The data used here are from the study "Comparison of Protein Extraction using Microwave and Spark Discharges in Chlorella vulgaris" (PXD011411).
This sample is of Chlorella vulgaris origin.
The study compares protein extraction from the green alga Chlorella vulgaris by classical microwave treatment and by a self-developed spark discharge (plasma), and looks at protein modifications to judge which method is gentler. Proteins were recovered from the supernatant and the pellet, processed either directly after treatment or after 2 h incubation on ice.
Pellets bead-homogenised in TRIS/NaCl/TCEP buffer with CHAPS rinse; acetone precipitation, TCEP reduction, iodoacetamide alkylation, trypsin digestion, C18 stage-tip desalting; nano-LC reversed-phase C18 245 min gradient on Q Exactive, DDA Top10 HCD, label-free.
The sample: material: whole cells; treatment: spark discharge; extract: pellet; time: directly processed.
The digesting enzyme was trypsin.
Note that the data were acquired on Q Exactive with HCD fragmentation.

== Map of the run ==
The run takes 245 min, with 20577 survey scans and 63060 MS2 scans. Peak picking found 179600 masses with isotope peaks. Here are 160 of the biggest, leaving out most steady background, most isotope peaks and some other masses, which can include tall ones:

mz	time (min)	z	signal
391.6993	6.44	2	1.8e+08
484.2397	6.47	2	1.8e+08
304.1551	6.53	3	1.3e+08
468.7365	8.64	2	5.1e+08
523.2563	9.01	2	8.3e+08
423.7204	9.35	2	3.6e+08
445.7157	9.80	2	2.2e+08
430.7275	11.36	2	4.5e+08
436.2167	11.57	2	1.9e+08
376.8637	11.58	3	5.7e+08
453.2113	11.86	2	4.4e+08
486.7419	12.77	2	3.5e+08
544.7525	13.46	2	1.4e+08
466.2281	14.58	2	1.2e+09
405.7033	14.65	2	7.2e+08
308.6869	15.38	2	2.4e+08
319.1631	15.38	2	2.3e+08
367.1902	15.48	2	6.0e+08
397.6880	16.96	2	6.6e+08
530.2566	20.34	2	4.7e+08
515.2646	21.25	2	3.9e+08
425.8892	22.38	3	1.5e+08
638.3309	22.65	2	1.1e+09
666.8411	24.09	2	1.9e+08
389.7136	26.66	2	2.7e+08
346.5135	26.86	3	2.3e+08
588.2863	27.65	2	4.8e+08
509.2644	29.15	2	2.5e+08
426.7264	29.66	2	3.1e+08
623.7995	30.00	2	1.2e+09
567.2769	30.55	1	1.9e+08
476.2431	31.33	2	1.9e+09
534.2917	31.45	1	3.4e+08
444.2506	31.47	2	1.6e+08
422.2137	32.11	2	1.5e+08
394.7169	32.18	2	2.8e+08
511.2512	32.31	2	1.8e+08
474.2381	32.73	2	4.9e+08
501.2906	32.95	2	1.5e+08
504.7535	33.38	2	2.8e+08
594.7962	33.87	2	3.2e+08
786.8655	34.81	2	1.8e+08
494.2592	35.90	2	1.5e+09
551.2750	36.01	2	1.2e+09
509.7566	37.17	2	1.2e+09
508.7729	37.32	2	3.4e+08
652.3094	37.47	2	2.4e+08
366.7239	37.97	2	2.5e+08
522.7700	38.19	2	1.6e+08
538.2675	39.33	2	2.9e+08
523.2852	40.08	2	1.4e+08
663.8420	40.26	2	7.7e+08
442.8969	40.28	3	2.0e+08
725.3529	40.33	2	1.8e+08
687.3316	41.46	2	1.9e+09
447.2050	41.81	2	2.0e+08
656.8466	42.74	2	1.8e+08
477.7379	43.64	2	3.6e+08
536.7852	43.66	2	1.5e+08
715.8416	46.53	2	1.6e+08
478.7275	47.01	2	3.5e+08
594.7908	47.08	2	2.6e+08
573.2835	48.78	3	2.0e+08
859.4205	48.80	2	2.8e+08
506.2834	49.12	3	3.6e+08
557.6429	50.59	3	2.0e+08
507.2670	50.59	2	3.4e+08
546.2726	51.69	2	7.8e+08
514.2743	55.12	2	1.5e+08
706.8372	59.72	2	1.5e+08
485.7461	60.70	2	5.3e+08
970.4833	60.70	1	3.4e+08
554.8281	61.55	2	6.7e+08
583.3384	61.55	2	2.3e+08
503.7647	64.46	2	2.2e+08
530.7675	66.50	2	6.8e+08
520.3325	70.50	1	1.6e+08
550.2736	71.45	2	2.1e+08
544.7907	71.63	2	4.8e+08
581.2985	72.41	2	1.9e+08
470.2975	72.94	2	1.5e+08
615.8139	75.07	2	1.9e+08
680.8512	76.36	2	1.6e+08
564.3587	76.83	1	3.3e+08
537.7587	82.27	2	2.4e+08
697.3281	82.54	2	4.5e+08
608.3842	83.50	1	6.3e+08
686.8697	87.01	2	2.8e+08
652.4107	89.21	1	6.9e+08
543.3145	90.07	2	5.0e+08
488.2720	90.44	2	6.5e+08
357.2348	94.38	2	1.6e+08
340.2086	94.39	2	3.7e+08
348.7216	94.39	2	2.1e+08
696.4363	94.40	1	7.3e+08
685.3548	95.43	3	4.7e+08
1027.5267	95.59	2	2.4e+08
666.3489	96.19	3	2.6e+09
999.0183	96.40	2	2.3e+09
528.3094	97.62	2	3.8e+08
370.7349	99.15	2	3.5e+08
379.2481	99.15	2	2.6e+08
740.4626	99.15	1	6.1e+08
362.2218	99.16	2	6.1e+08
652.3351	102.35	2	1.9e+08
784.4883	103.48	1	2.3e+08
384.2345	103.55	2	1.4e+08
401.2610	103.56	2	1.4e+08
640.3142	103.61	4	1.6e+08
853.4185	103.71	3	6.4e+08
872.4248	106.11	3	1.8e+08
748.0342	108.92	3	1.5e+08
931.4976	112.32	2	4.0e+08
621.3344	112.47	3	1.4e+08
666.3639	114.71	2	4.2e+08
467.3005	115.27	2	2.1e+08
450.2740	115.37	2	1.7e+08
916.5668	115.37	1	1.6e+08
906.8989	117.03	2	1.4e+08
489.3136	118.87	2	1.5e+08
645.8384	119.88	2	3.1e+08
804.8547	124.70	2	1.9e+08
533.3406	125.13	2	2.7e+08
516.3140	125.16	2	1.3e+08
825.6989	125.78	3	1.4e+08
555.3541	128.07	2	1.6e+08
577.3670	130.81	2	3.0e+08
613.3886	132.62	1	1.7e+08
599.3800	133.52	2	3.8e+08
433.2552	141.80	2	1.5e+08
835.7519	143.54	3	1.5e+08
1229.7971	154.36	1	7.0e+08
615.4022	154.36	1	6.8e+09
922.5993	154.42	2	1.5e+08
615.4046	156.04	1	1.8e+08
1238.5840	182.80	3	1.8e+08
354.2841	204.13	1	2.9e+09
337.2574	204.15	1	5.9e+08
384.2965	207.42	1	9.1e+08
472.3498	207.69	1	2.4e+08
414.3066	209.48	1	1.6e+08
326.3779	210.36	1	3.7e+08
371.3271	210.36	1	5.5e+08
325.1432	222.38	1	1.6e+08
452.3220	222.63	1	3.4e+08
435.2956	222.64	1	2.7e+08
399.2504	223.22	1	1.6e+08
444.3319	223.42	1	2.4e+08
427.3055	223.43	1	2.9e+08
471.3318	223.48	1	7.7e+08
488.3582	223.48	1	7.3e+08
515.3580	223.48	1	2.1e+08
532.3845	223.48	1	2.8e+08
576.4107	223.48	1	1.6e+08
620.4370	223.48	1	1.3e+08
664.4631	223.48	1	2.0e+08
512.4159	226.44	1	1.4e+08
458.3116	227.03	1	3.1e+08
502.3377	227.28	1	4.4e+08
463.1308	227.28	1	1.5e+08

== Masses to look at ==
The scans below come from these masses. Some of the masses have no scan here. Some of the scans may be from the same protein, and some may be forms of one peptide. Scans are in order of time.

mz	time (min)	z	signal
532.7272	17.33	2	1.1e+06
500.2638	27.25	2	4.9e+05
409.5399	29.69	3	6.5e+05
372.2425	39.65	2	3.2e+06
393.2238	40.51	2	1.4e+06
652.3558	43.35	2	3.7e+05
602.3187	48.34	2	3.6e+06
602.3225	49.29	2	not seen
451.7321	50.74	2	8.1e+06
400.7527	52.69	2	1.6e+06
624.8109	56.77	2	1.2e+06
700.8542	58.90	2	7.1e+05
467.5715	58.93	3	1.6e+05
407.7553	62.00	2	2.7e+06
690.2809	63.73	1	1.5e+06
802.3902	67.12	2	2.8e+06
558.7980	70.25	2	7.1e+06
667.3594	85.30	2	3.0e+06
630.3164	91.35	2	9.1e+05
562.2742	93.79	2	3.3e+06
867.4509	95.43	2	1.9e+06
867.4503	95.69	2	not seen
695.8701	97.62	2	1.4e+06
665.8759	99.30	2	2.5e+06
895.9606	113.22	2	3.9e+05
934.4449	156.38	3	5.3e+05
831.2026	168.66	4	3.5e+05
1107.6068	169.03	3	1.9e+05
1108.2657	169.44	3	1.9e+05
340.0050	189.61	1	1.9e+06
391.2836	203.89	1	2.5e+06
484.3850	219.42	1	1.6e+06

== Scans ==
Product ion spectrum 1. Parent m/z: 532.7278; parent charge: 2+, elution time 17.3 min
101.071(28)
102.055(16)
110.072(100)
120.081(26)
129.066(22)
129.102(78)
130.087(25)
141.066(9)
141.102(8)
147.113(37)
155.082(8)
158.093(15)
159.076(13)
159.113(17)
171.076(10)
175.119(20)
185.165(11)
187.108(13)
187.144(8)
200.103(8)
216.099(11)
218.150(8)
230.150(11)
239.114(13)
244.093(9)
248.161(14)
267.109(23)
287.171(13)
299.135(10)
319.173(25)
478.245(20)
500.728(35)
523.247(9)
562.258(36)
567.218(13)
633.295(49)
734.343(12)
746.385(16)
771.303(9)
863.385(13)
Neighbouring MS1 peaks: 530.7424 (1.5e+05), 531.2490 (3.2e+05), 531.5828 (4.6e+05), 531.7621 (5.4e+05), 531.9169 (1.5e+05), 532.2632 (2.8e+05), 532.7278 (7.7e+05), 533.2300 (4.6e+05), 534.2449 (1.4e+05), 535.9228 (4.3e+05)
Ion assignments:
immonium E: 102.06
immonium H: 110.07
immonium F: 120.08
y1-H2O: 129.10
y1-NH3: 130.09
y1: 147.11
y2-CH4SO: 230.15
a2: 239.11
b2: 267.11
y3-CH4SO: 287.17
parent-CH4SO(2+): 500.73
b5: 567.22
y7-CH4SO: 734.34
b7: 771.30
y8-CH4SO: 863.39
Match: HEDNAFGM[+15.9949]K 0.99

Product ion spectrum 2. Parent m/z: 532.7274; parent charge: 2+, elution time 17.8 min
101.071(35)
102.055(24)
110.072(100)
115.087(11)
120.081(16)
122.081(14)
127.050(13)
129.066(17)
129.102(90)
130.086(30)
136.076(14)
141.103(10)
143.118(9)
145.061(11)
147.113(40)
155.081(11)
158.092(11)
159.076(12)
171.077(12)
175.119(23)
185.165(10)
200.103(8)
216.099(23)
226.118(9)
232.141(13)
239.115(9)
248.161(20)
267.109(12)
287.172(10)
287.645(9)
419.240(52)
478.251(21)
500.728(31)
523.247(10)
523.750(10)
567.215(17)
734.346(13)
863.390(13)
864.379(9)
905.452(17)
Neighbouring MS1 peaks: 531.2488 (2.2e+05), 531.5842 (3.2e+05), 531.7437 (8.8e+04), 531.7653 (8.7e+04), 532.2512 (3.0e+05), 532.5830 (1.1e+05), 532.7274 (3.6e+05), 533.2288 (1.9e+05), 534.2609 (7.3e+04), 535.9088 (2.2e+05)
Same precursor as scan 1. Recurring here: that scan's b2, b5 and y1.
Ion assignments:
immonium E: 102.06
immonium H: 110.07
immonium F: 120.08
y1-H2O: 129.10
y1-NH3: 130.09
y1: 147.11
a2: 239.12
b2: 267.11
y3-CH4SO: 287.17
parent-CH4SO(2+): 500.73
b5: 567.22
y7-CH4SO: 734.35
y8-CH4SO: 863.39
Match: HEDNAFGM[+15.9949]K 0.90

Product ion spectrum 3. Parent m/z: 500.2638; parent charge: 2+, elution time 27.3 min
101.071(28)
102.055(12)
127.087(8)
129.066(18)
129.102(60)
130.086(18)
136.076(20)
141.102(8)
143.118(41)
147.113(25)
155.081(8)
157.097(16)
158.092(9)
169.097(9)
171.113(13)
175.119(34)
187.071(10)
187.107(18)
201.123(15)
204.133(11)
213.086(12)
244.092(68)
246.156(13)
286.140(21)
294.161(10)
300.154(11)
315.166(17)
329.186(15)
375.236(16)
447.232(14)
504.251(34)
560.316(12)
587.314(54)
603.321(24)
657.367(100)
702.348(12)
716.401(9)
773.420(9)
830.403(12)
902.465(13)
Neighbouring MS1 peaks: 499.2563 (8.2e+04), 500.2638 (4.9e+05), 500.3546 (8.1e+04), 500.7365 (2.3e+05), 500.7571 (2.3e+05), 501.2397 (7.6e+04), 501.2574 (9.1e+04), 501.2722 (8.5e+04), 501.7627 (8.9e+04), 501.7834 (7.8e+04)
Ion assignments:
a2: 101.07
b2: 129.07
y1-NH3: 158.09
y1: 175.12
b3: 244.09
y6(2+): 329.19
y4: 447.23
y5: 560.32
y6: 657.37
Match: AGDVPLGQSR 0.99

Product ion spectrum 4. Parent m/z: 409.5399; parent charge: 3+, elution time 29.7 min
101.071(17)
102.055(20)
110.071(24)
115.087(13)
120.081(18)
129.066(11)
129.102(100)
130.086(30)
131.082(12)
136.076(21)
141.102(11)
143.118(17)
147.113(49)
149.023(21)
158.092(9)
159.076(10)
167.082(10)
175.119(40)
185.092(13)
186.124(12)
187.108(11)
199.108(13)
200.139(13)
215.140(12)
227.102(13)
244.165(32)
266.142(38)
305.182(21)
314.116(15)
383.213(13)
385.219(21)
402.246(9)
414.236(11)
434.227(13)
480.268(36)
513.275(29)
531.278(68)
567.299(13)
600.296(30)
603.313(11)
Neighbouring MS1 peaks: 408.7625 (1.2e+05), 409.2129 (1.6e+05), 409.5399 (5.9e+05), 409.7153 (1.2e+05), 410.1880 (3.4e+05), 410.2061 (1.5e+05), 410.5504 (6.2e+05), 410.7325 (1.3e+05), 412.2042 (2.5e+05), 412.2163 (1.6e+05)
Ion assignments:
immonium Q: 101.07
immonium H: 110.07
y1-NH3: 158.09
y1: 175.12
y3: 383.21
b3: 385.22
y4: 480.27
b4: 513.28
y5: 567.30
Match: RLDQM[+15.9949]SPAHR 0.95

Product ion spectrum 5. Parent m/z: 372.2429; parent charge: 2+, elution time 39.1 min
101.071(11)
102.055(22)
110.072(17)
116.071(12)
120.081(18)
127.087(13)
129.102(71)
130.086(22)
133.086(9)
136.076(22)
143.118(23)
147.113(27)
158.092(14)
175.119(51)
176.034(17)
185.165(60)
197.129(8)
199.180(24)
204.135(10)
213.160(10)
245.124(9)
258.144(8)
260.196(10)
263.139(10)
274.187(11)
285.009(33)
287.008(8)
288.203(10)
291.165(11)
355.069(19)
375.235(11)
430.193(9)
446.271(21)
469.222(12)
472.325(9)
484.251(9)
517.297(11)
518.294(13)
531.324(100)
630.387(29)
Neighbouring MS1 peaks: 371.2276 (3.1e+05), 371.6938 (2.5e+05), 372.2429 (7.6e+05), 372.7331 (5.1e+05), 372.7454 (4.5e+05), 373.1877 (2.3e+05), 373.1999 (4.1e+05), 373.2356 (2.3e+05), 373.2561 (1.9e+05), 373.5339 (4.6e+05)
Ion assignments:
y1-NH3: 158.09
y1: 175.12
a2: 185.17
b2: 213.16
y2-NH3: 245.12
y3: 375.24
y5: 531.32
y6: 630.39
Match: LVGVISR 0.90

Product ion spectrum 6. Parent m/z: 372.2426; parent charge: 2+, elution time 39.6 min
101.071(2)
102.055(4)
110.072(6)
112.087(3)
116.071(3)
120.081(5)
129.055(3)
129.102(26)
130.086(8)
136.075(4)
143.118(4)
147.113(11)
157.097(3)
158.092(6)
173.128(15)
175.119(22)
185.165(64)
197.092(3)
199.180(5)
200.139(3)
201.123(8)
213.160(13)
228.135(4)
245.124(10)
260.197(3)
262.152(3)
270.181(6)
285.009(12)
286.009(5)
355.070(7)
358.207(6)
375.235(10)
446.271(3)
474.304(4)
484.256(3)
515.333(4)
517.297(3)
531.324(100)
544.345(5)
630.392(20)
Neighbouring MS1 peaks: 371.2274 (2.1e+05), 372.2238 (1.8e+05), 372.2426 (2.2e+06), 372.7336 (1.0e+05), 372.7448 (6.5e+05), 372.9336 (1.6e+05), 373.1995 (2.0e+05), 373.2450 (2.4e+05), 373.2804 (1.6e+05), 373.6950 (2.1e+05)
Same precursor as scan 5. Shared peaks include scan 5's b2, y1, y3, y5 and y6.
Ion assignments:
immonium R-NH3: 112.09
int VG-CO: 129.10
int VG: 157.10
y1-NH3: 158.09
int IS-CO: 173.13
y1: 175.12
a2: 185.17
int IS: 201.12
b2: 213.16
y2-NH3: 245.12
y2: 262.15
b3: 270.18
y3-NH3: 358.21
y3: 375.24
y4: 474.30
y5: 531.32
y6: 630.39
Match: LVGVISR 0.95

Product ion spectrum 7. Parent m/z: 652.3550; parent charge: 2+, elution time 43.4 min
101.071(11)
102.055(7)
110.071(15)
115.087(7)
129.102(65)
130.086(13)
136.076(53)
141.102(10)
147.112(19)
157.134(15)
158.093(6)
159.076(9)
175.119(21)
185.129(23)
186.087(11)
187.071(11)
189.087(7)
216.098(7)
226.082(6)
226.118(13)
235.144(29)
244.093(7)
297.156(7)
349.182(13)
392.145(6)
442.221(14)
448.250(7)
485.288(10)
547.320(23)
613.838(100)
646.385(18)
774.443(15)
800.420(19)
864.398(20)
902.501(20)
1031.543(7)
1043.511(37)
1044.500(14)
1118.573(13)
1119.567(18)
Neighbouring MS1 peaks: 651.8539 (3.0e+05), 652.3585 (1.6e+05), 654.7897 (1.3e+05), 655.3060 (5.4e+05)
Ion assignments:
immonium Q: 101.07
immonium E: 102.06
a2: 157.13
y1-NH3: 158.09
y1: 175.12
b2: 185.13
y3: 349.18
y4: 448.25
y5: 547.32
y6: 646.39
y7: 774.44
y9: 902.50
y10: 1031.54
y11: 1118.57
y11 isotope: 1119.57
Match: LASEGAQVVVSSR at M+1 0.99

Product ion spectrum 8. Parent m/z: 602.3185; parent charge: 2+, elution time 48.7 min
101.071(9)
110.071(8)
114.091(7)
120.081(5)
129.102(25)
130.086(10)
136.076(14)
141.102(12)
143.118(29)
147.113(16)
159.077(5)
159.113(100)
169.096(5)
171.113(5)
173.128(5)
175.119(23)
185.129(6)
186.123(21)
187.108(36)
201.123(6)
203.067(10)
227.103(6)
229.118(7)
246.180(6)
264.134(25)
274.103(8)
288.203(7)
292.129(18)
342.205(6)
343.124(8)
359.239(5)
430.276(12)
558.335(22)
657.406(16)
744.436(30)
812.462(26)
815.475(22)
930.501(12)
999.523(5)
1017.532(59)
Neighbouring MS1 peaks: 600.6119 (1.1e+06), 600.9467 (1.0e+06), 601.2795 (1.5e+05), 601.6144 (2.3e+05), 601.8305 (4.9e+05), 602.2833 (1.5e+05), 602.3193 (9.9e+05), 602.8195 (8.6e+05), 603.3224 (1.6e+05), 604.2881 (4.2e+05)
Ion assignments:
immonium Q: 101.07
int AS: 159.08
a2: 159.11
b2-H2O: 169.10
y1: 175.12
int AI: 185.13
b2: 187.11
int SD: 203.07
int SDA: 274.10
y2: 288.20
y3: 359.24
y4: 430.28
y5: 558.34
y6: 657.41
y7: 744.44
y8: 815.48
y9: 930.50
y10-H2O: 999.52
y10: 1017.53
Match: SVSDASVQAAIR 0.99

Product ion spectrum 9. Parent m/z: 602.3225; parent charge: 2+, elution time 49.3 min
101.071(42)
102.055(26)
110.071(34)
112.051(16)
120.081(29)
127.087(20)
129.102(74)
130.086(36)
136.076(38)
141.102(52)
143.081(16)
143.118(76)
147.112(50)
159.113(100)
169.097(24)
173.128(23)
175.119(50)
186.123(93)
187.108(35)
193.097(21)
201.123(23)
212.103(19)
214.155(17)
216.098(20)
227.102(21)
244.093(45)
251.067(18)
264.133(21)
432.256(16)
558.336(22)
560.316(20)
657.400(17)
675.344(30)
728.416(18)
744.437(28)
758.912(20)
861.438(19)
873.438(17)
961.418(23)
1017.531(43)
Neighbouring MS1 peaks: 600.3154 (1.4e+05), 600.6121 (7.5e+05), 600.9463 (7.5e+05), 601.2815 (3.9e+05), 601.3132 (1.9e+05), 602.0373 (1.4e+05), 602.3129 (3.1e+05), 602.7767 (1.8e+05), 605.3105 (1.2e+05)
The same precursor as scan 8. The peaks in common include scan 8's b2, y1, y5, y6, y7 and y10.
Ion assignments:
immonium Q: 101.07
a2: 159.11
b2-H2O: 169.10
y1: 175.12
b2: 187.11
y5: 558.34
y6: 657.40
y7: 744.44
y10: 1017.53
Match: SVSDASVQAAIR 0.90

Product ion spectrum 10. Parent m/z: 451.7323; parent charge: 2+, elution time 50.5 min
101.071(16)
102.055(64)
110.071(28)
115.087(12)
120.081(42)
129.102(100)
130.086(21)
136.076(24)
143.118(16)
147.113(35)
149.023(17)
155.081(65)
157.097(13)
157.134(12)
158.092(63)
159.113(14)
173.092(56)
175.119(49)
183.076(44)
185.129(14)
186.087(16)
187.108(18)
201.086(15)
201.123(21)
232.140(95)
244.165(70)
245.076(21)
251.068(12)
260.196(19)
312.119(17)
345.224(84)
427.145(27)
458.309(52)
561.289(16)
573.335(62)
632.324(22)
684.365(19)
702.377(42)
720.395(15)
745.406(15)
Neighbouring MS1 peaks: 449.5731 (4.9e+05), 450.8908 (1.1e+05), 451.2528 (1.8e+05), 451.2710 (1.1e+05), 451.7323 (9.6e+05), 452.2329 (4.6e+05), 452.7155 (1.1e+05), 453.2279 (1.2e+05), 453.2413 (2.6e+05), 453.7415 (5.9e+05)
Ion assignments:
a1: 102.06
y1-NH3: 158.09
a2: 173.09
y1: 175.12
b2-H2O: 183.08
b2: 201.09
y2: 232.14
int ED: 245.08
b3-H2O: 312.12
y3: 345.22
b4-H2O: 427.15
y4: 458.31
y5: 573.34
y6-H2O: 684.37
y6: 702.38
Match: EAEDLLGR 0.99

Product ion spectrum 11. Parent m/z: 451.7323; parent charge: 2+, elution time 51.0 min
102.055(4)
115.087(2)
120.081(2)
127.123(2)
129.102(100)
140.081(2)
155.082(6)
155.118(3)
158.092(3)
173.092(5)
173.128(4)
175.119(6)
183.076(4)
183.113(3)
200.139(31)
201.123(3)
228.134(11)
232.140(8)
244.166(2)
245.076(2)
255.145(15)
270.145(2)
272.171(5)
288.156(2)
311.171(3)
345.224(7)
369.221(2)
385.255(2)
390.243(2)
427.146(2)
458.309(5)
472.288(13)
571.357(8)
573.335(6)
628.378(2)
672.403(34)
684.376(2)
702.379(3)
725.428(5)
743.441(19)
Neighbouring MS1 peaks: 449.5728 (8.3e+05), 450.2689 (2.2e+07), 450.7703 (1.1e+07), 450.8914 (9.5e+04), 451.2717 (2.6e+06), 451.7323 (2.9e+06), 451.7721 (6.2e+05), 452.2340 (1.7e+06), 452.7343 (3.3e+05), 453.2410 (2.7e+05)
Same precursor as scan 10. The peaks in common include that scan's y1, y2, y3, y4, y5 and y6.
Ion assignments:
a1: 102.06
y1-NH3: 158.09
a2: 173.09
y1: 175.12
b2-H2O: 183.08
y2: 232.14
y3: 345.22
b4-H2O: 427.15
y4: 458.31
y5: 573.34
y6: 702.38
Match: EAEDLLGR 0.99

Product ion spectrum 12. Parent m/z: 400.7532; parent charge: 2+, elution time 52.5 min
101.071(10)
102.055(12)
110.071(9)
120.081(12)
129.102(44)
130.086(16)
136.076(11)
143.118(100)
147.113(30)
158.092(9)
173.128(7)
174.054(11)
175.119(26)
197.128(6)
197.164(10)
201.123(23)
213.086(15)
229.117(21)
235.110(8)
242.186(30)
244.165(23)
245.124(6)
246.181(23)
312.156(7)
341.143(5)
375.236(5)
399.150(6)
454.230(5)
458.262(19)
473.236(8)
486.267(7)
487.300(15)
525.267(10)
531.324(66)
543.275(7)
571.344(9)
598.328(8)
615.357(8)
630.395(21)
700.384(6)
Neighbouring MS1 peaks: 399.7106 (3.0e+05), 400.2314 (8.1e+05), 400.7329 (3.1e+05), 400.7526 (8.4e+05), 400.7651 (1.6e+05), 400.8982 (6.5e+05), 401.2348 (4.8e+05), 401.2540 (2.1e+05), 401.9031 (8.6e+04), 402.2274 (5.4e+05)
Compared with scan 5, this peptide measures about 57.02 Da heavier. Recurring here: that scan's y1, y3, y5 and y6.
Ion assignments:
a1: 143.12
y1-NH3: 158.09
y1: 175.12
a2: 242.19
y2-NH3: 245.12
y3: 375.24
y5: 531.32
y6: 630.40
Match: [+57.0215]-LVGVISR 0.85

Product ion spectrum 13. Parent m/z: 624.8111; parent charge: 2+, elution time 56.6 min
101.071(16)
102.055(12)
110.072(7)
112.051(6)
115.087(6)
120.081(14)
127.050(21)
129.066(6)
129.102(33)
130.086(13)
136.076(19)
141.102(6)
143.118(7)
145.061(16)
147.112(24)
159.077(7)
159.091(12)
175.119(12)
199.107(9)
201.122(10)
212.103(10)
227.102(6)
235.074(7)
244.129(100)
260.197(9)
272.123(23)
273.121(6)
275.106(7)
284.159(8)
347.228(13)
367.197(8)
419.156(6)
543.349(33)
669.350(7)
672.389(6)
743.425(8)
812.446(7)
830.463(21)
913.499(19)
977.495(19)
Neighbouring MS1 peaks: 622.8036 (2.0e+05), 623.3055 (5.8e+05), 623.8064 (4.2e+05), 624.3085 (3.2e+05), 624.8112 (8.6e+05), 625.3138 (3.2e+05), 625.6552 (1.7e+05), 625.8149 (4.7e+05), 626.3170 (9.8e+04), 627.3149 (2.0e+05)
Ion assignments:
immonium E: 102.06
y1-H2O: 129.10
y1-NH3: 130.09
a1: 145.06
y1: 147.11
int SA: 159.08
int EP-CO: 199.11
int SL: 201.12
int EP: 227.10
int M[+15.9949]S: 235.07
a2: 244.13
y2: 260.20
b2: 272.12
int PVS: 284.16
y3: 347.23
b3: 419.16
y5: 543.35
y6: 672.39
y7: 743.43
y8-H2O: 812.45
y8: 830.46
y9-CH4SO: 913.50
y9: 977.50
Match: [+57.0215]-DVM[+15.9949]SAEPVSLK 0.65 or D[+57.0215]VM[+15.9949]SAEPVSLK 0.05

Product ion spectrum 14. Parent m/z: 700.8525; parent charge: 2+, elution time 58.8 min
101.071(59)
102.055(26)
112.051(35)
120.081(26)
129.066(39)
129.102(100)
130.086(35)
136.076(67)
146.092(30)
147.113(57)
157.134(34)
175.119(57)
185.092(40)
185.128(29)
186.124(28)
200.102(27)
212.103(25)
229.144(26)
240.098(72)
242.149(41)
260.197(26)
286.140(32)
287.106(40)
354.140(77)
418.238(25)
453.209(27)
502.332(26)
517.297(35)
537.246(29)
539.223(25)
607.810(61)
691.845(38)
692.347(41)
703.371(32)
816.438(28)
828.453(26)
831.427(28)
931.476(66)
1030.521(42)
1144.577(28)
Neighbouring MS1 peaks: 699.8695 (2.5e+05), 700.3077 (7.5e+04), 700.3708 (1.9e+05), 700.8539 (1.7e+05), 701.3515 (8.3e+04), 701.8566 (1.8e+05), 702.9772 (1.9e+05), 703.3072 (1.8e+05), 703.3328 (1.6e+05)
Ion assignments:
a1: 101.07
immonium E: 102.06
y1-H2O: 129.10
y1-NH3: 130.09
y1: 147.11
b2-NH3: 240.10
y2: 260.20
b3-NH3: 354.14
b4-NH3: 453.21
y4: 517.30
parent-H2O(2+): 691.85
parent-NH3(2+): 692.35
y7: 816.44
y8: 931.48
y9: 1030.52
y10: 1144.58
Match: QQNVDEAVEQLK 0.99

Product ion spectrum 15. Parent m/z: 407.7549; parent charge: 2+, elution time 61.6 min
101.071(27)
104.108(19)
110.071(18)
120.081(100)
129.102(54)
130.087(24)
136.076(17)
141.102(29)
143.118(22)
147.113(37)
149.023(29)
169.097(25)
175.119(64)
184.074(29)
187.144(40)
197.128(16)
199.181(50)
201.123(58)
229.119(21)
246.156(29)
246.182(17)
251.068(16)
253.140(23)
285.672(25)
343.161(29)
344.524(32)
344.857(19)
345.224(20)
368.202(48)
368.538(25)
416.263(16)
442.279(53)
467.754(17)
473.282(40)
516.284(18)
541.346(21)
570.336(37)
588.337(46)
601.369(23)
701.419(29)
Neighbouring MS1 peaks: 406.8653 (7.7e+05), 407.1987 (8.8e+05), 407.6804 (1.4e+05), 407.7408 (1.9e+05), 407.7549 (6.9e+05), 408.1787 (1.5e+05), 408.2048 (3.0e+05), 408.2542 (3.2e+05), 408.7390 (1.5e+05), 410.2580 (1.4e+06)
Ion assignments:
y1-H2O: 129.10
y1-NH3: 130.09
y1: 147.11
a2: 199.18
y2: 246.18
y5-H2O: 570.34
y5: 588.34
y6: 701.42
Match: ILDINVK 0.95

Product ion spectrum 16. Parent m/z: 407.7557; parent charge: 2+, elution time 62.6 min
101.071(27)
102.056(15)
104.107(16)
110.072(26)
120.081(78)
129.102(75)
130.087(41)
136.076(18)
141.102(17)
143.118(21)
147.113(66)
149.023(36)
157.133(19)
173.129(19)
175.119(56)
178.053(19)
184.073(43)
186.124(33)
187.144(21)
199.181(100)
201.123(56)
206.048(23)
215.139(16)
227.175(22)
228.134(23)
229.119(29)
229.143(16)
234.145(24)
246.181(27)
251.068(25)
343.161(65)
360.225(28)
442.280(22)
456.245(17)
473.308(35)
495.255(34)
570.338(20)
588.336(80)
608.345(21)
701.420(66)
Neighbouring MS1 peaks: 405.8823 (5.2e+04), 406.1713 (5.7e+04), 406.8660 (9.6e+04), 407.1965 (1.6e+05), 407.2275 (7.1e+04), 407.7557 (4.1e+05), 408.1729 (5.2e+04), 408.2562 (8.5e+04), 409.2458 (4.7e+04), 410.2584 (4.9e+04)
The same precursor as scan 15. Shared peaks include that scan's y1, y2, y5 and y6.
Ion assignments:
y1-H2O: 129.10
y1-NH3: 130.09
y1: 147.11
a2: 199.18
b2: 227.18
y2: 246.18
int DIN: 343.16
y3: 360.23
int LDIN: 456.25
y4: 473.31
y5: 588.34
y6: 701.42
Match: ILDINVK 0.99

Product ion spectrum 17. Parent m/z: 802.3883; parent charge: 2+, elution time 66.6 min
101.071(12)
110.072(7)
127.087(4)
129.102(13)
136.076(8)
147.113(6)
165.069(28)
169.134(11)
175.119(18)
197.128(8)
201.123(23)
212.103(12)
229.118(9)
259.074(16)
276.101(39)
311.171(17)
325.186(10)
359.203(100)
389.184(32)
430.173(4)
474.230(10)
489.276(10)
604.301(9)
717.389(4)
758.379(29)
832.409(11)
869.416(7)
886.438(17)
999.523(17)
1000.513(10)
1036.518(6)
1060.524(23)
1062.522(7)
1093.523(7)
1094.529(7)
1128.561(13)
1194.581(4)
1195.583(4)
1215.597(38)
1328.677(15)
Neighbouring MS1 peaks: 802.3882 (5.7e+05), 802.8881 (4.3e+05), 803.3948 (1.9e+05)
Ion assignments:
immonium Q: 101.07
y1: 175.12
int LS: 201.12
b2-CH4SO: 212.10
int ID: 229.12
b2-NH3: 259.07
b2: 276.10
b3-CH4SO: 325.19
y3: 359.20
b3: 389.18
y4: 474.23
y7: 758.38
y8-NH3: 869.42
y8: 886.44
y9: 999.52
y10: 1128.56
y11: 1215.60
y12: 1328.68
Match: M[+15.9949]QLSELQGNIDPSR 0.99

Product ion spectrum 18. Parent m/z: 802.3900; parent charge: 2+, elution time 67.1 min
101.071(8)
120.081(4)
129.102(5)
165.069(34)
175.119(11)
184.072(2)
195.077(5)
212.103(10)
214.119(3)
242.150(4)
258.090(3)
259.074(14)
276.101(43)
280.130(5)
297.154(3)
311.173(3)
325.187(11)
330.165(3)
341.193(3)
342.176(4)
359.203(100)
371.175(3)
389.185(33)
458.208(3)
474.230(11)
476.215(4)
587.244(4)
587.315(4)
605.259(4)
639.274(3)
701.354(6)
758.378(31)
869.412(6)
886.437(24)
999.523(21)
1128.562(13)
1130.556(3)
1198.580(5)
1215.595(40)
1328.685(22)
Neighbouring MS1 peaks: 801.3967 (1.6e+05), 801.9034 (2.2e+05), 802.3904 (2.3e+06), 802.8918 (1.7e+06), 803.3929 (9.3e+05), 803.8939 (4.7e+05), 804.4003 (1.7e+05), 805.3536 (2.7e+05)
Same precursor as scan 17. Shared peaks include scan 17's y3, y4, y7, y8, y9, y10, y11 and y12.
Ion assignments:
immonium Q: 101.07
y1: 175.12
b2-CH4SO: 212.10
int QL: 242.15
b2-H2O: 258.09
b2-NH3: 259.07
b2: 276.10
b3-CH4SO: 325.19
int LSE: 330.17
y3-H2O: 341.19
y3-NH3: 342.18
y3: 359.20
b3-H2O: 371.18
b3: 389.19
b4-H2O: 458.21
y4: 474.23
b4: 476.22
b5-H2O: 587.24
y5: 587.32
b5: 605.26
y6: 701.35
y7: 758.38
y8-NH3: 869.41
y8: 886.44
y9: 999.52
y10: 1128.56
b10: 1130.56
y11: 1215.60
y12: 1328.69
Match: M[+15.9949]QLSELQGNIDPSR 0.99

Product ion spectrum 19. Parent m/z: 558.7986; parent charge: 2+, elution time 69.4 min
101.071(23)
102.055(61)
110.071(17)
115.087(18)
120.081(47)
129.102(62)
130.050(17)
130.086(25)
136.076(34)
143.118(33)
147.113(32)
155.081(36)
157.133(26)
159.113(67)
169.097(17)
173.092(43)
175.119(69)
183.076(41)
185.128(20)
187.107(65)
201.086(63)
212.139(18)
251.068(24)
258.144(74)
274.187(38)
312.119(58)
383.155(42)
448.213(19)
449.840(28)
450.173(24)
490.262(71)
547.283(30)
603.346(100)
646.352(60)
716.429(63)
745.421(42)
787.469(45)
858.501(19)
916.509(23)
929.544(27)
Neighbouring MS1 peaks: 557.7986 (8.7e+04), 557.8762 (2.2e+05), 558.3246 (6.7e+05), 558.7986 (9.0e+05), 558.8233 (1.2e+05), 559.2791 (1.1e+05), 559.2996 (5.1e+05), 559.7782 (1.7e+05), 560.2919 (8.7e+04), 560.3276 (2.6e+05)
Ion assignments:
a1: 102.06
int AL-CO: 157.13
a2: 173.09
y1: 175.12
b2-H2O: 183.08
int AL: 185.13
b2: 201.09
y2: 274.19
b3-H2O: 312.12
b4-H2O: 383.16
y4: 490.26
y5: 603.35
y6: 716.43
y7: 787.47
y8: 916.51
Match: EAEALLSEVR 0.99
Likely co-fragmented peptide: SVALVVVTGDR, 2+, precursor 558.32. Ions: b2 187.11, b3 258.14, y4 448.21, y5 547.28, y6 646.35, y7 745.42, y8 858.50, y9 929.54

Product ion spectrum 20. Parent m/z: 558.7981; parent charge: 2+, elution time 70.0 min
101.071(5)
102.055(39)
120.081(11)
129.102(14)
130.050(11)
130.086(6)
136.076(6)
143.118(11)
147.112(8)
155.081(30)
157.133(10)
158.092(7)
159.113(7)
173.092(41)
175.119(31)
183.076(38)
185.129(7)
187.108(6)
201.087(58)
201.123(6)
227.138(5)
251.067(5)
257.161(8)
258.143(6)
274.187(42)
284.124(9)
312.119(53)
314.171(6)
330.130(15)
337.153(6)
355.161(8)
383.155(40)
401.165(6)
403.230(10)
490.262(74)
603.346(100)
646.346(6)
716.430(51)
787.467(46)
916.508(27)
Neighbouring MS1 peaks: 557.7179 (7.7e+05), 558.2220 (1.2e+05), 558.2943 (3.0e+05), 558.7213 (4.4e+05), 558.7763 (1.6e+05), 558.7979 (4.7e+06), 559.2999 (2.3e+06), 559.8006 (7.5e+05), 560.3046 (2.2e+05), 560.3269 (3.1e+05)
Same precursor as scan 19. Recurring here: that scan's b2, y1, y2, y4, y5, y6, y7 and y8.
Ion assignments:
a1: 102.06
int AL-CO: 157.13
y1-NH3: 158.09
a2: 173.09
y1: 175.12
b2-H2O: 183.08
int AL: 185.13
b2: 201.09
int LS: 201.12
y2-NH3: 257.16
y2: 274.19
b3-H2O: 312.12
int EAL: 314.17
b3: 330.13
b4-H2O: 383.16
b4: 401.17
y3: 403.23
y4: 490.26
y5: 603.35
y6: 716.43
y7: 787.47
y8: 916.51
Match: EAEALLSEVR 0.99

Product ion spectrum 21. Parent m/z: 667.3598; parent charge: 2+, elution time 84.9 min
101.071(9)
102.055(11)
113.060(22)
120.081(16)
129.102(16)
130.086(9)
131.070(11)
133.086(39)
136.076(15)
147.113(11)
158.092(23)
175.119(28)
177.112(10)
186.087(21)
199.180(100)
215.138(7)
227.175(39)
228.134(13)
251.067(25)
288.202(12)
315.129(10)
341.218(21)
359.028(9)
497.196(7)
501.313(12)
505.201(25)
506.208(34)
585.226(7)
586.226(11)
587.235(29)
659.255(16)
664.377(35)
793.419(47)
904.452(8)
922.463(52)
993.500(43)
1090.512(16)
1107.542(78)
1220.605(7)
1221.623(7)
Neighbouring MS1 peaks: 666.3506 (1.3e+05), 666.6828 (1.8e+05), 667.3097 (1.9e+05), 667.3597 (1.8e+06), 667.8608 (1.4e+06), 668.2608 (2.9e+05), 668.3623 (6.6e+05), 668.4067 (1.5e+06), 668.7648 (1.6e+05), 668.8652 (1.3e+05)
Ion assignments:
immonium E: 102.06
immonium Y: 136.08
y1-NH3: 158.09
y1: 175.12
int NA: 186.09
a2: 199.18
b2: 227.18
int LN: 228.13
y2: 288.20
int NAE: 315.13
b3: 341.22
y4: 501.31
y5: 664.38
y6: 793.42
y7-H2O: 904.45
y7: 922.46
y8: 993.50
y9-NH3: 1090.51
y9: 1107.54
Match: LLNAEEYNVLR 0.99

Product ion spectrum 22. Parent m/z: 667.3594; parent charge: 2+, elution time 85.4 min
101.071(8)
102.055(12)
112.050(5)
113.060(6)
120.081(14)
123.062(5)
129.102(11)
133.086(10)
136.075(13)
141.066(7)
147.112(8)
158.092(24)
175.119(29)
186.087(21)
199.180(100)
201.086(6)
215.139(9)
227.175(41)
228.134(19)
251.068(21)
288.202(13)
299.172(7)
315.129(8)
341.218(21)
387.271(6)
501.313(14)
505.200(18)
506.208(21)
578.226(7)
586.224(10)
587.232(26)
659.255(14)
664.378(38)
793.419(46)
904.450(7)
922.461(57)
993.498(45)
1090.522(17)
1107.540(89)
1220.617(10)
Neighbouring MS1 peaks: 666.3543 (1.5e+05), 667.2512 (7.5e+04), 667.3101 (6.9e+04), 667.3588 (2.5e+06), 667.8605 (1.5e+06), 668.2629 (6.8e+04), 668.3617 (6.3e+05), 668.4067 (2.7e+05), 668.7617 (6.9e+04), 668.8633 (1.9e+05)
The same precursor as scan 21. Recurring here: scan 21's y1, y2, y4, y5, y6, y7, y8 and y9.
Ion assignments:
immonium E: 102.06
immonium Y: 136.08
y1-NH3: 158.09
y1: 175.12
int NA: 186.09
a2: 199.18
int AE: 201.09
b2: 227.18
int LN: 228.13
y2: 288.20
int LNA: 299.17
int NAE: 315.13
b3: 341.22
y3: 387.27
y4: 501.31
y5: 664.38
y6: 793.42
y7-H2O: 904.45
y7: 922.46
y8: 993.50
y9-NH3: 1090.52
y9: 1107.54
y10: 1220.62
Match: LLNAEEYNVLR 0.99

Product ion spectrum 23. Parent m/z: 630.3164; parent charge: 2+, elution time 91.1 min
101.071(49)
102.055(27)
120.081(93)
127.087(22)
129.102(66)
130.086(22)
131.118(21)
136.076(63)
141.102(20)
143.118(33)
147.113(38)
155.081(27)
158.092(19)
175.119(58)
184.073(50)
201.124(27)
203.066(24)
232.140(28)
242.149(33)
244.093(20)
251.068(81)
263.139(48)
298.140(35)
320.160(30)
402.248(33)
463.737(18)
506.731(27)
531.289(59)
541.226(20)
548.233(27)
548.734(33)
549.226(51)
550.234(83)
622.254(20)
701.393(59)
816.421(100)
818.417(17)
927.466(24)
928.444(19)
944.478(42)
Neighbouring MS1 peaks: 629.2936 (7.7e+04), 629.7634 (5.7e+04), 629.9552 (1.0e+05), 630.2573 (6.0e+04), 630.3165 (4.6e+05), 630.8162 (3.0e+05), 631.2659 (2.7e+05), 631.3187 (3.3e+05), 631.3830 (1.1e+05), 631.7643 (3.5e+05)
Ion assignments:
immonium Q: 101.07
immonium E: 102.06
y1-NH3: 158.09
y1: 175.12
b2: 203.07
y2: 232.14
b3-H2O: 298.14
y4: 402.25
y9-H2O(2+): 463.74
y5: 531.29
b5-H2O: 541.23
y7: 701.39
y8: 816.42
y9: 944.48
Match: DSLQDAVEAVGR 0.99

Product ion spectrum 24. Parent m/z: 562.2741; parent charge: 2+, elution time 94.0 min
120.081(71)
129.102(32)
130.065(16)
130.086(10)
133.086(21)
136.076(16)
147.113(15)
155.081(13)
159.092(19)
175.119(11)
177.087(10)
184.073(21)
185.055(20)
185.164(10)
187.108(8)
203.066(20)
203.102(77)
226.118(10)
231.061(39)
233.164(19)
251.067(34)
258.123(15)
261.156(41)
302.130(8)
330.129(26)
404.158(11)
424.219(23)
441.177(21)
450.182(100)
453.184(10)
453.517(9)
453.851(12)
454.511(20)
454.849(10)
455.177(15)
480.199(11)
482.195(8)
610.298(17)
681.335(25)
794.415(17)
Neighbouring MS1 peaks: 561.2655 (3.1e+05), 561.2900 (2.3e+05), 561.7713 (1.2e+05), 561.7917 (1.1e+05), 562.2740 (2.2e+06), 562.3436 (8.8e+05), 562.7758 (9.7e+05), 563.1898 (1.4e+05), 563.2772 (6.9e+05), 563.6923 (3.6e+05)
Ion assignments:
y1-H2O: 129.10
y1-NH3: 130.09
immonium Y: 136.08
y1: 147.11
immonium W: 159.09
a2: 203.07
b2: 231.06
y2: 261.16
b3: 330.13
y3: 424.22
y4: 610.30
y5: 681.34
y6: 794.42
Match: DDVLAWYNK 0.99

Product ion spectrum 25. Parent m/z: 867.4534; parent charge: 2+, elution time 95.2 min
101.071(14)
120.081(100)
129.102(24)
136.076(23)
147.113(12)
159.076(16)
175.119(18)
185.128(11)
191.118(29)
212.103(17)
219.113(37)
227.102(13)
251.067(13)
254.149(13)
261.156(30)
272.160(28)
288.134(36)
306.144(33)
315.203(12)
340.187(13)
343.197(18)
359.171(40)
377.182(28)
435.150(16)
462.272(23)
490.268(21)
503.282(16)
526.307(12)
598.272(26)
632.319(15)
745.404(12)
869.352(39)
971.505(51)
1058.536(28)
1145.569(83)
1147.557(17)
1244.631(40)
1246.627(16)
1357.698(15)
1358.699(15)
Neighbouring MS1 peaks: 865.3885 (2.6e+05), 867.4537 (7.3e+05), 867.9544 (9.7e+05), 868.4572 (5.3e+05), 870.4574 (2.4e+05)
Ion assignments:
immonium F: 120.08
y1-H2O: 129.10
y1: 147.11
int AS: 159.08
int AL: 185.13
a2: 191.12
b2: 219.11
int PE: 227.10
int SAL-H2O: 254.15
y2: 261.16
int SAL: 272.16
b3-H2O: 288.13
b3: 306.14
int PEL: 340.19
int ASAL: 343.20
b4-H2O: 359.17
b4: 377.18
a5: 462.27
b5: 490.27
y4: 503.28
int PELEE: 598.27
y5: 632.32
y6: 745.40
y8: 971.51
y9: 1058.54
y10: 1145.57
y11: 1244.63
Match: FASALVSSPELEEINK 0.99

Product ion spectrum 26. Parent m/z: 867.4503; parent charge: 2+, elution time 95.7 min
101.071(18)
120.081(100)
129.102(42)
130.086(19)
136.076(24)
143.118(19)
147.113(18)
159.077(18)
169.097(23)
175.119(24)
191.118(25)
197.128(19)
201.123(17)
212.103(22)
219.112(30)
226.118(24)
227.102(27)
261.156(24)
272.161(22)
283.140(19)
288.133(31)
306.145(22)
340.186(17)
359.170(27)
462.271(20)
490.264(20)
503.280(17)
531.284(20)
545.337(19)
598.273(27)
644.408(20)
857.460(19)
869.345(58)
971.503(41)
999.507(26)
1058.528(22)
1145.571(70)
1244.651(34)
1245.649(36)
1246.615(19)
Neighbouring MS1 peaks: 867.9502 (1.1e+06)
The same precursor as scan 25. Shared peaks include that scan's b5, y1, y2, y4, y8, y9, y10 and y11.
Ion assignments:
immonium F: 120.08
y1-H2O: 129.10
y1-NH3: 130.09
y1: 147.11
int AS: 159.08
a2: 191.12
b2: 219.11
int PE: 227.10
y2: 261.16
int SAL: 272.16
b3-H2O: 288.13
b3: 306.15
int PEL: 340.19
b4-H2O: 359.17
a5: 462.27
b5: 490.26
y4: 503.28
int PELEE: 598.27
y8: 971.50
y9: 1058.53
y10: 1145.57
y11: 1244.65
y11 isotope: 1245.65
Match: FASALVSSPELEEINK 0.99

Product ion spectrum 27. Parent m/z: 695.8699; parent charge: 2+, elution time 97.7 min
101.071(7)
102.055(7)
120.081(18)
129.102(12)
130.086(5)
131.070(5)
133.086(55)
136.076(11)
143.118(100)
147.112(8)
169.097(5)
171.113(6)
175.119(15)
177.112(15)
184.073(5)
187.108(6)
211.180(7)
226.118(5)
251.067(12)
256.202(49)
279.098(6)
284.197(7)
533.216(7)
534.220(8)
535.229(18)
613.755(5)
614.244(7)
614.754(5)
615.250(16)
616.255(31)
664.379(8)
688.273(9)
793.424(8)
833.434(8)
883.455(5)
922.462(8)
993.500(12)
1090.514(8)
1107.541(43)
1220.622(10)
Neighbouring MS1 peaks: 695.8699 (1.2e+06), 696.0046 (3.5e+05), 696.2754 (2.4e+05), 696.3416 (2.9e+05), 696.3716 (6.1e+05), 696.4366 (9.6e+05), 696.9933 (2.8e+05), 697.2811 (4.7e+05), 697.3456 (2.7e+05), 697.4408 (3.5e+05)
Compared with scan 21, the neutral mass is about 57.02 Da heavier. Recurring here: that scan's y1, y5, y6, y7, y8 and y9. Moved by the same mass: that scan's b2 to 284.20.
Ion assignments:
immonium E: 102.06
immonium Y: 136.08
a1: 143.12
b1: 171.11
y1: 175.12
a2: 256.20
b2: 284.20
y5: 664.38
y6: 793.42
y7: 922.46
y8: 993.50
y9-NH3: 1090.51
y9: 1107.54
y10: 1220.62
Match: [+57.0215]-LLNAEEYNVLR 0.75

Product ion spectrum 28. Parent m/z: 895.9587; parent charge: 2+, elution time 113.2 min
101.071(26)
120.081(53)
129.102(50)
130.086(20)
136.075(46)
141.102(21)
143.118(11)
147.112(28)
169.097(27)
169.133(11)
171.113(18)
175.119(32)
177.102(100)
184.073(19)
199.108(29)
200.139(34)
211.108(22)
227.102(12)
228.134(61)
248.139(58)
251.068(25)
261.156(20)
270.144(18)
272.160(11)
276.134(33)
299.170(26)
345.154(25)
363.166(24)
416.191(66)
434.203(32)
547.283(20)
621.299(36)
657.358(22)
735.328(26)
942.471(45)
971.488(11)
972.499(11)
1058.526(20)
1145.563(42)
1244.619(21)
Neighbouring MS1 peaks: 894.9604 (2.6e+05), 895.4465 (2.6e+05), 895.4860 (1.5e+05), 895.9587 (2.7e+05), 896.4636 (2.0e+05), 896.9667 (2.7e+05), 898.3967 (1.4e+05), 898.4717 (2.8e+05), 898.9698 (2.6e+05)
Compared with scan 25, this peptide measures about 57.01 Da heavier. Recurring here: scan 25's y1, y2, y8, y9, y10 and y11. Shifted by that mass: that scan's b4 to 434.20, b5 to 547.28.
Ion assignments:
immonium F: 120.08
y1-H2O: 129.10
y1-NH3: 130.09
y1: 147.11
a1: 177.10
int PE-CO: 199.11
int IN-CO: 200.14
int PE: 227.10
int IN: 228.13
a2: 248.14
y2: 261.16
int SAL: 272.16
b2: 276.13
b3-H2O: 345.15
b3: 363.17
b4-H2O: 416.19
b4: 434.20
b5: 547.28
y8: 971.49
y8 isotope: 972.50
y9: 1058.53
y10: 1145.56
y11: 1244.62
Match: [+57.0215]-FASALVSSPELEEINK 0.70

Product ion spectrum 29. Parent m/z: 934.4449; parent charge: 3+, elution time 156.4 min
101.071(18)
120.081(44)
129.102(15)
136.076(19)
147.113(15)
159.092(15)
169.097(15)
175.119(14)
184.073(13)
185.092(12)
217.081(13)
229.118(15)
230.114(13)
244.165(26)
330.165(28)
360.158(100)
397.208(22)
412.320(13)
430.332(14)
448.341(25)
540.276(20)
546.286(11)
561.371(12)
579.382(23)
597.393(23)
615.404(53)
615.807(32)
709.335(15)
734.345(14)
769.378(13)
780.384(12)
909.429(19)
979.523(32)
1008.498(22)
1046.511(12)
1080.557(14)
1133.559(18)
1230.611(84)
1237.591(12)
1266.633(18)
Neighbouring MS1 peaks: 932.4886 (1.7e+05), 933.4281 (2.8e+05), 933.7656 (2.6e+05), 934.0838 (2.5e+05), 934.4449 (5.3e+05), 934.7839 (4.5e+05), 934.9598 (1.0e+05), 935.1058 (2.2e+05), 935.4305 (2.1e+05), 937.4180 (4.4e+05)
Ion assignments:
immonium Q: 101.07
immonium F: 120.08
immonium W: 159.09
b2: 217.08
b3: 330.17
y5: 540.28
b6: 734.35
y7: 769.38
y9: 979.52
y10: 1080.56
y12: 1266.63
Match: TDIFWALTQSDQEGETPLTQHGLDV 0.90

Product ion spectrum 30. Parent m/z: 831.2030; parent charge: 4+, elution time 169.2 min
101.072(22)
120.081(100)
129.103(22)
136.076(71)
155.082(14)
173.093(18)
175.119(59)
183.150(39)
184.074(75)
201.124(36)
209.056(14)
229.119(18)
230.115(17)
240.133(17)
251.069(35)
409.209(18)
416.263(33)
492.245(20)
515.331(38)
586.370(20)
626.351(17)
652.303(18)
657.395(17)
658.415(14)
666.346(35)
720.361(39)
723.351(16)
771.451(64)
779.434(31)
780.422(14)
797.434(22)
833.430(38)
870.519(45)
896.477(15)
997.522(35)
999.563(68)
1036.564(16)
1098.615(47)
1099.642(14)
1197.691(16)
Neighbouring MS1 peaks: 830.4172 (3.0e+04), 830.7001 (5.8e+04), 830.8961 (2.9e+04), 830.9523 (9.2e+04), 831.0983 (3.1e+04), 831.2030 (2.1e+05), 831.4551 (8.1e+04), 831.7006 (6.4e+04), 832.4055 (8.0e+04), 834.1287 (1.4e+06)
Ion assignments:
immonium Q: 101.07
a2: 173.09
y1: 175.12
int PAA: 240.13
y4: 416.26
y5: 515.33
y6: 586.37
y7: 657.40
y8: 771.45
y9: 870.52
b9: 896.48
b10: 997.52
y10: 999.56
y11: 1098.62
y12: 1197.69
Match: AEPPSLSTLTPAAITATQTAAEVVEVNAAVAAVR at M+2 0.90

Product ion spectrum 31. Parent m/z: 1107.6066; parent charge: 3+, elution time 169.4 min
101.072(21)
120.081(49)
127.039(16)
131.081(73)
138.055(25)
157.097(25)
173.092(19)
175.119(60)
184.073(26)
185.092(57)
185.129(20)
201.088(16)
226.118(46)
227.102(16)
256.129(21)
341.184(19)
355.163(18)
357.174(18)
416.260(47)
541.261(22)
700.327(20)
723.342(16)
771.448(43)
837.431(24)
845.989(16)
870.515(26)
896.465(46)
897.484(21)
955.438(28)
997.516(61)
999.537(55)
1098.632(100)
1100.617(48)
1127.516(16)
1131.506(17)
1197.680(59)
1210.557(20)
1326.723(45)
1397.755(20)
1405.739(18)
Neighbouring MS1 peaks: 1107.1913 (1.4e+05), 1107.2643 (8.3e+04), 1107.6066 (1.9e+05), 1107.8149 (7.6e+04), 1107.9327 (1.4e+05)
Ion assignments:
immonium Q: 101.07
int PS-CO: 157.10
a2: 173.09
y1: 175.12
int PS: 185.09
int AI: 185.13
b2: 201.09
int EP: 227.10
y4: 416.26
y8: 771.45
y9: 870.52
b9: 896.47
b10: 997.52
y11: 1098.63
y12: 1197.68
y13: 1326.72
y14: 1397.76
Match: AEPPSLSTLTPAAITATQTAAEVVEVNAAVAAVR at M+1 0.85

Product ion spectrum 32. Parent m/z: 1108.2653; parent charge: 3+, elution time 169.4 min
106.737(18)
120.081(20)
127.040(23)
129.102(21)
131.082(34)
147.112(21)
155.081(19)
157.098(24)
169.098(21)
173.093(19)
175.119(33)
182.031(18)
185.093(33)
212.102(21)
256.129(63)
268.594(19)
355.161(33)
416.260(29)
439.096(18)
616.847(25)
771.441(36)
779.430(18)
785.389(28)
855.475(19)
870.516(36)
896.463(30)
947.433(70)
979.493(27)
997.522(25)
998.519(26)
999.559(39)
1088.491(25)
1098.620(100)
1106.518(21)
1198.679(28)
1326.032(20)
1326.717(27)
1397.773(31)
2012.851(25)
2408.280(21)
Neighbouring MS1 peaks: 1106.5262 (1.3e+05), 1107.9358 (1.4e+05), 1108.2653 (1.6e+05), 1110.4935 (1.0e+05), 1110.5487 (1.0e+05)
Ion assignments:
a2: 173.09
y1: 175.12
y4: 416.26
y8: 771.44
y9: 870.52
b9: 896.46
b10-H2O: 979.49
b10: 997.52
b10 isotope: 998.52
y10: 999.56
y11: 1098.62
y13: 1326.72
y14: 1397.77
Match: AEPPSLSTLTPAAITATQTAAEVVEVNAAVAAVR at M+3 0.90

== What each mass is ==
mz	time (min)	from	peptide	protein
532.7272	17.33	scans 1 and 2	HEDNAFGM[+15.9949]K	Peptide-methionine (R)-S-oxide reductase (A0A9D4TVA9)
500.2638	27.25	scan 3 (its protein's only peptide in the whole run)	AGDVPLGQSR	sucrose-phosphate synthase (A0A9D4TUU5) (rests on one peptide)
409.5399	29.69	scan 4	RLDQM[+15.9949]SPAHR	Uncharacterized protein (A0A9D4YWD8)
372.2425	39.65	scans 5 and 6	LVGVISR	CBS domain-containing protein (A0A9D4TGB3)
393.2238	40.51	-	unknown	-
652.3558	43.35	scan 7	LASEGAQVVVSSR at M+1	Dehydrogenase/reductase SDR family member 4 (A0A9D4Z022)
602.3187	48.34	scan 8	SVSDASVQAAIR	Uncharacterized protein (A0A9D4YWD8)
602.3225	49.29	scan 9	SVSDASVQAAIR	Uncharacterized protein (A0A9D4YWD8)
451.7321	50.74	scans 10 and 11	EAEDLLGR	Uncharacterized protein (A0A9D4YWD8)
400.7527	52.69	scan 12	[+57.0215]-LVGVISR	CBS domain-containing protein (A0A9D4TGB3)
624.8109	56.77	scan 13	[+57.0215]-DVM[+15.9949]SAEPVSLK (uncertain)	CBS domain-containing protein (A0A9D4TGB3), if the peptide is right
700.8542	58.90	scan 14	QQNVDEAVEQLK	Dehydrogenase/reductase SDR family member 4 (A0A9D4Z022)
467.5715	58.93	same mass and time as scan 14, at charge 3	QQNVDEAVEQLK	Dehydrogenase/reductase SDR family member 4 (A0A9D4Z022)
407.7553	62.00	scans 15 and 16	ILDINVK	Dehydrogenase/reductase SDR family member 4 (A0A9D4Z022)
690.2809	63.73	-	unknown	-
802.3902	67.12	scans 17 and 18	M[+15.9949]QLSELQGNIDPSR	Uncharacterized protein (A0A9D4YWD8)
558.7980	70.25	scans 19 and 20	EAEALLSEVR	Uncharacterized protein (A0A9D4YWD8)
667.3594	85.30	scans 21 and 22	LLNAEEYNVLR	Peptide-methionine (R)-S-oxide reductase (A0A9D4TVA9)
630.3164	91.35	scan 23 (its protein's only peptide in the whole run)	DSLQDAVEAVGR	Coatomer subunit gamma (A0A9D4TY99) (rests on one peptide)
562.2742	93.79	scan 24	DDVLAWYNK	CBS domain-containing protein (A0A9D4TGB3)
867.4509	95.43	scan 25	FASALVSSPELEEINK	Dehydrogenase/reductase SDR family member 4 (A0A9D4Z022)
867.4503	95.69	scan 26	FASALVSSPELEEINK	Dehydrogenase/reductase SDR family member 4 (A0A9D4Z022)
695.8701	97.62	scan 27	[+57.0215]-LLNAEEYNVLR (uncertain)	Peptide-methionine (R)-S-oxide reductase (A0A9D4TVA9), if the peptide is right
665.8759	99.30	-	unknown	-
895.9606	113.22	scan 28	[+57.0215]-FASALVSSPELEEINK (uncertain)	Dehydrogenase/reductase SDR family member 4 (A0A9D4Z022), if the peptide is right
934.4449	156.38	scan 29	TDIFWALTQSDQEGETPLTQHGLDV	CBS domain-containing protein (A0A9D4TGB3)
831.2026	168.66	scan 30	AEPPSLSTLTPAAITATQTAAEVVEVNAAVAAVR at M+2	Uncharacterized protein (A0A9D4YWD8)
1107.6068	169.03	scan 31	AEPPSLSTLTPAAITATQTAAEVVEVNAAVAAVR at M+1	Uncharacterized protein (A0A9D4YWD8)
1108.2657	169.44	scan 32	AEPPSLSTLTPAAITATQTAAEVVEVNAAVAAVR at M+3	Uncharacterized protein (A0A9D4YWD8)
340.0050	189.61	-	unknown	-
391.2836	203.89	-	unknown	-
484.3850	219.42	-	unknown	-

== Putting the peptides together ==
- Scans 1, 2, 21 and 22: 2 peptides of Peptide-methionine (R)-S-oxide reductase (D9Q98_001625, A0A9D4TVA9). These scans cover residues 21-31 and 89-97 of its 140 residues. Scan 27 may belong here too.
- Scans 4, 8, 9, 10, 11, 17, 18, 19, 20, 30, 31 and 32: 6 peptides of Uncharacterized protein (D9Q98_010144, A0A9D4YWD8). These scans cover residues 210-257 and 267-306 of its 310 residues.
- Scans 5, 6, 12, 24 and 29: 3 peptides of CBS domain-containing protein (D9Q98_008315, A0A9D4TGB3). These scans cover residues 55-63, 114-120 and 178-202 of its 202 residues. Scan 13 may belong here too.
- Scans 7, 14, 15, 16, 25 and 26: 4 peptides of Dehydrogenase/reductase SDR family member 4 (D9Q98_001793, A0A9D4Z022). These scans cover residues 27-39, 41-52, 112-118 and 192-207 of its 251 residues. Scan 28 may belong here too.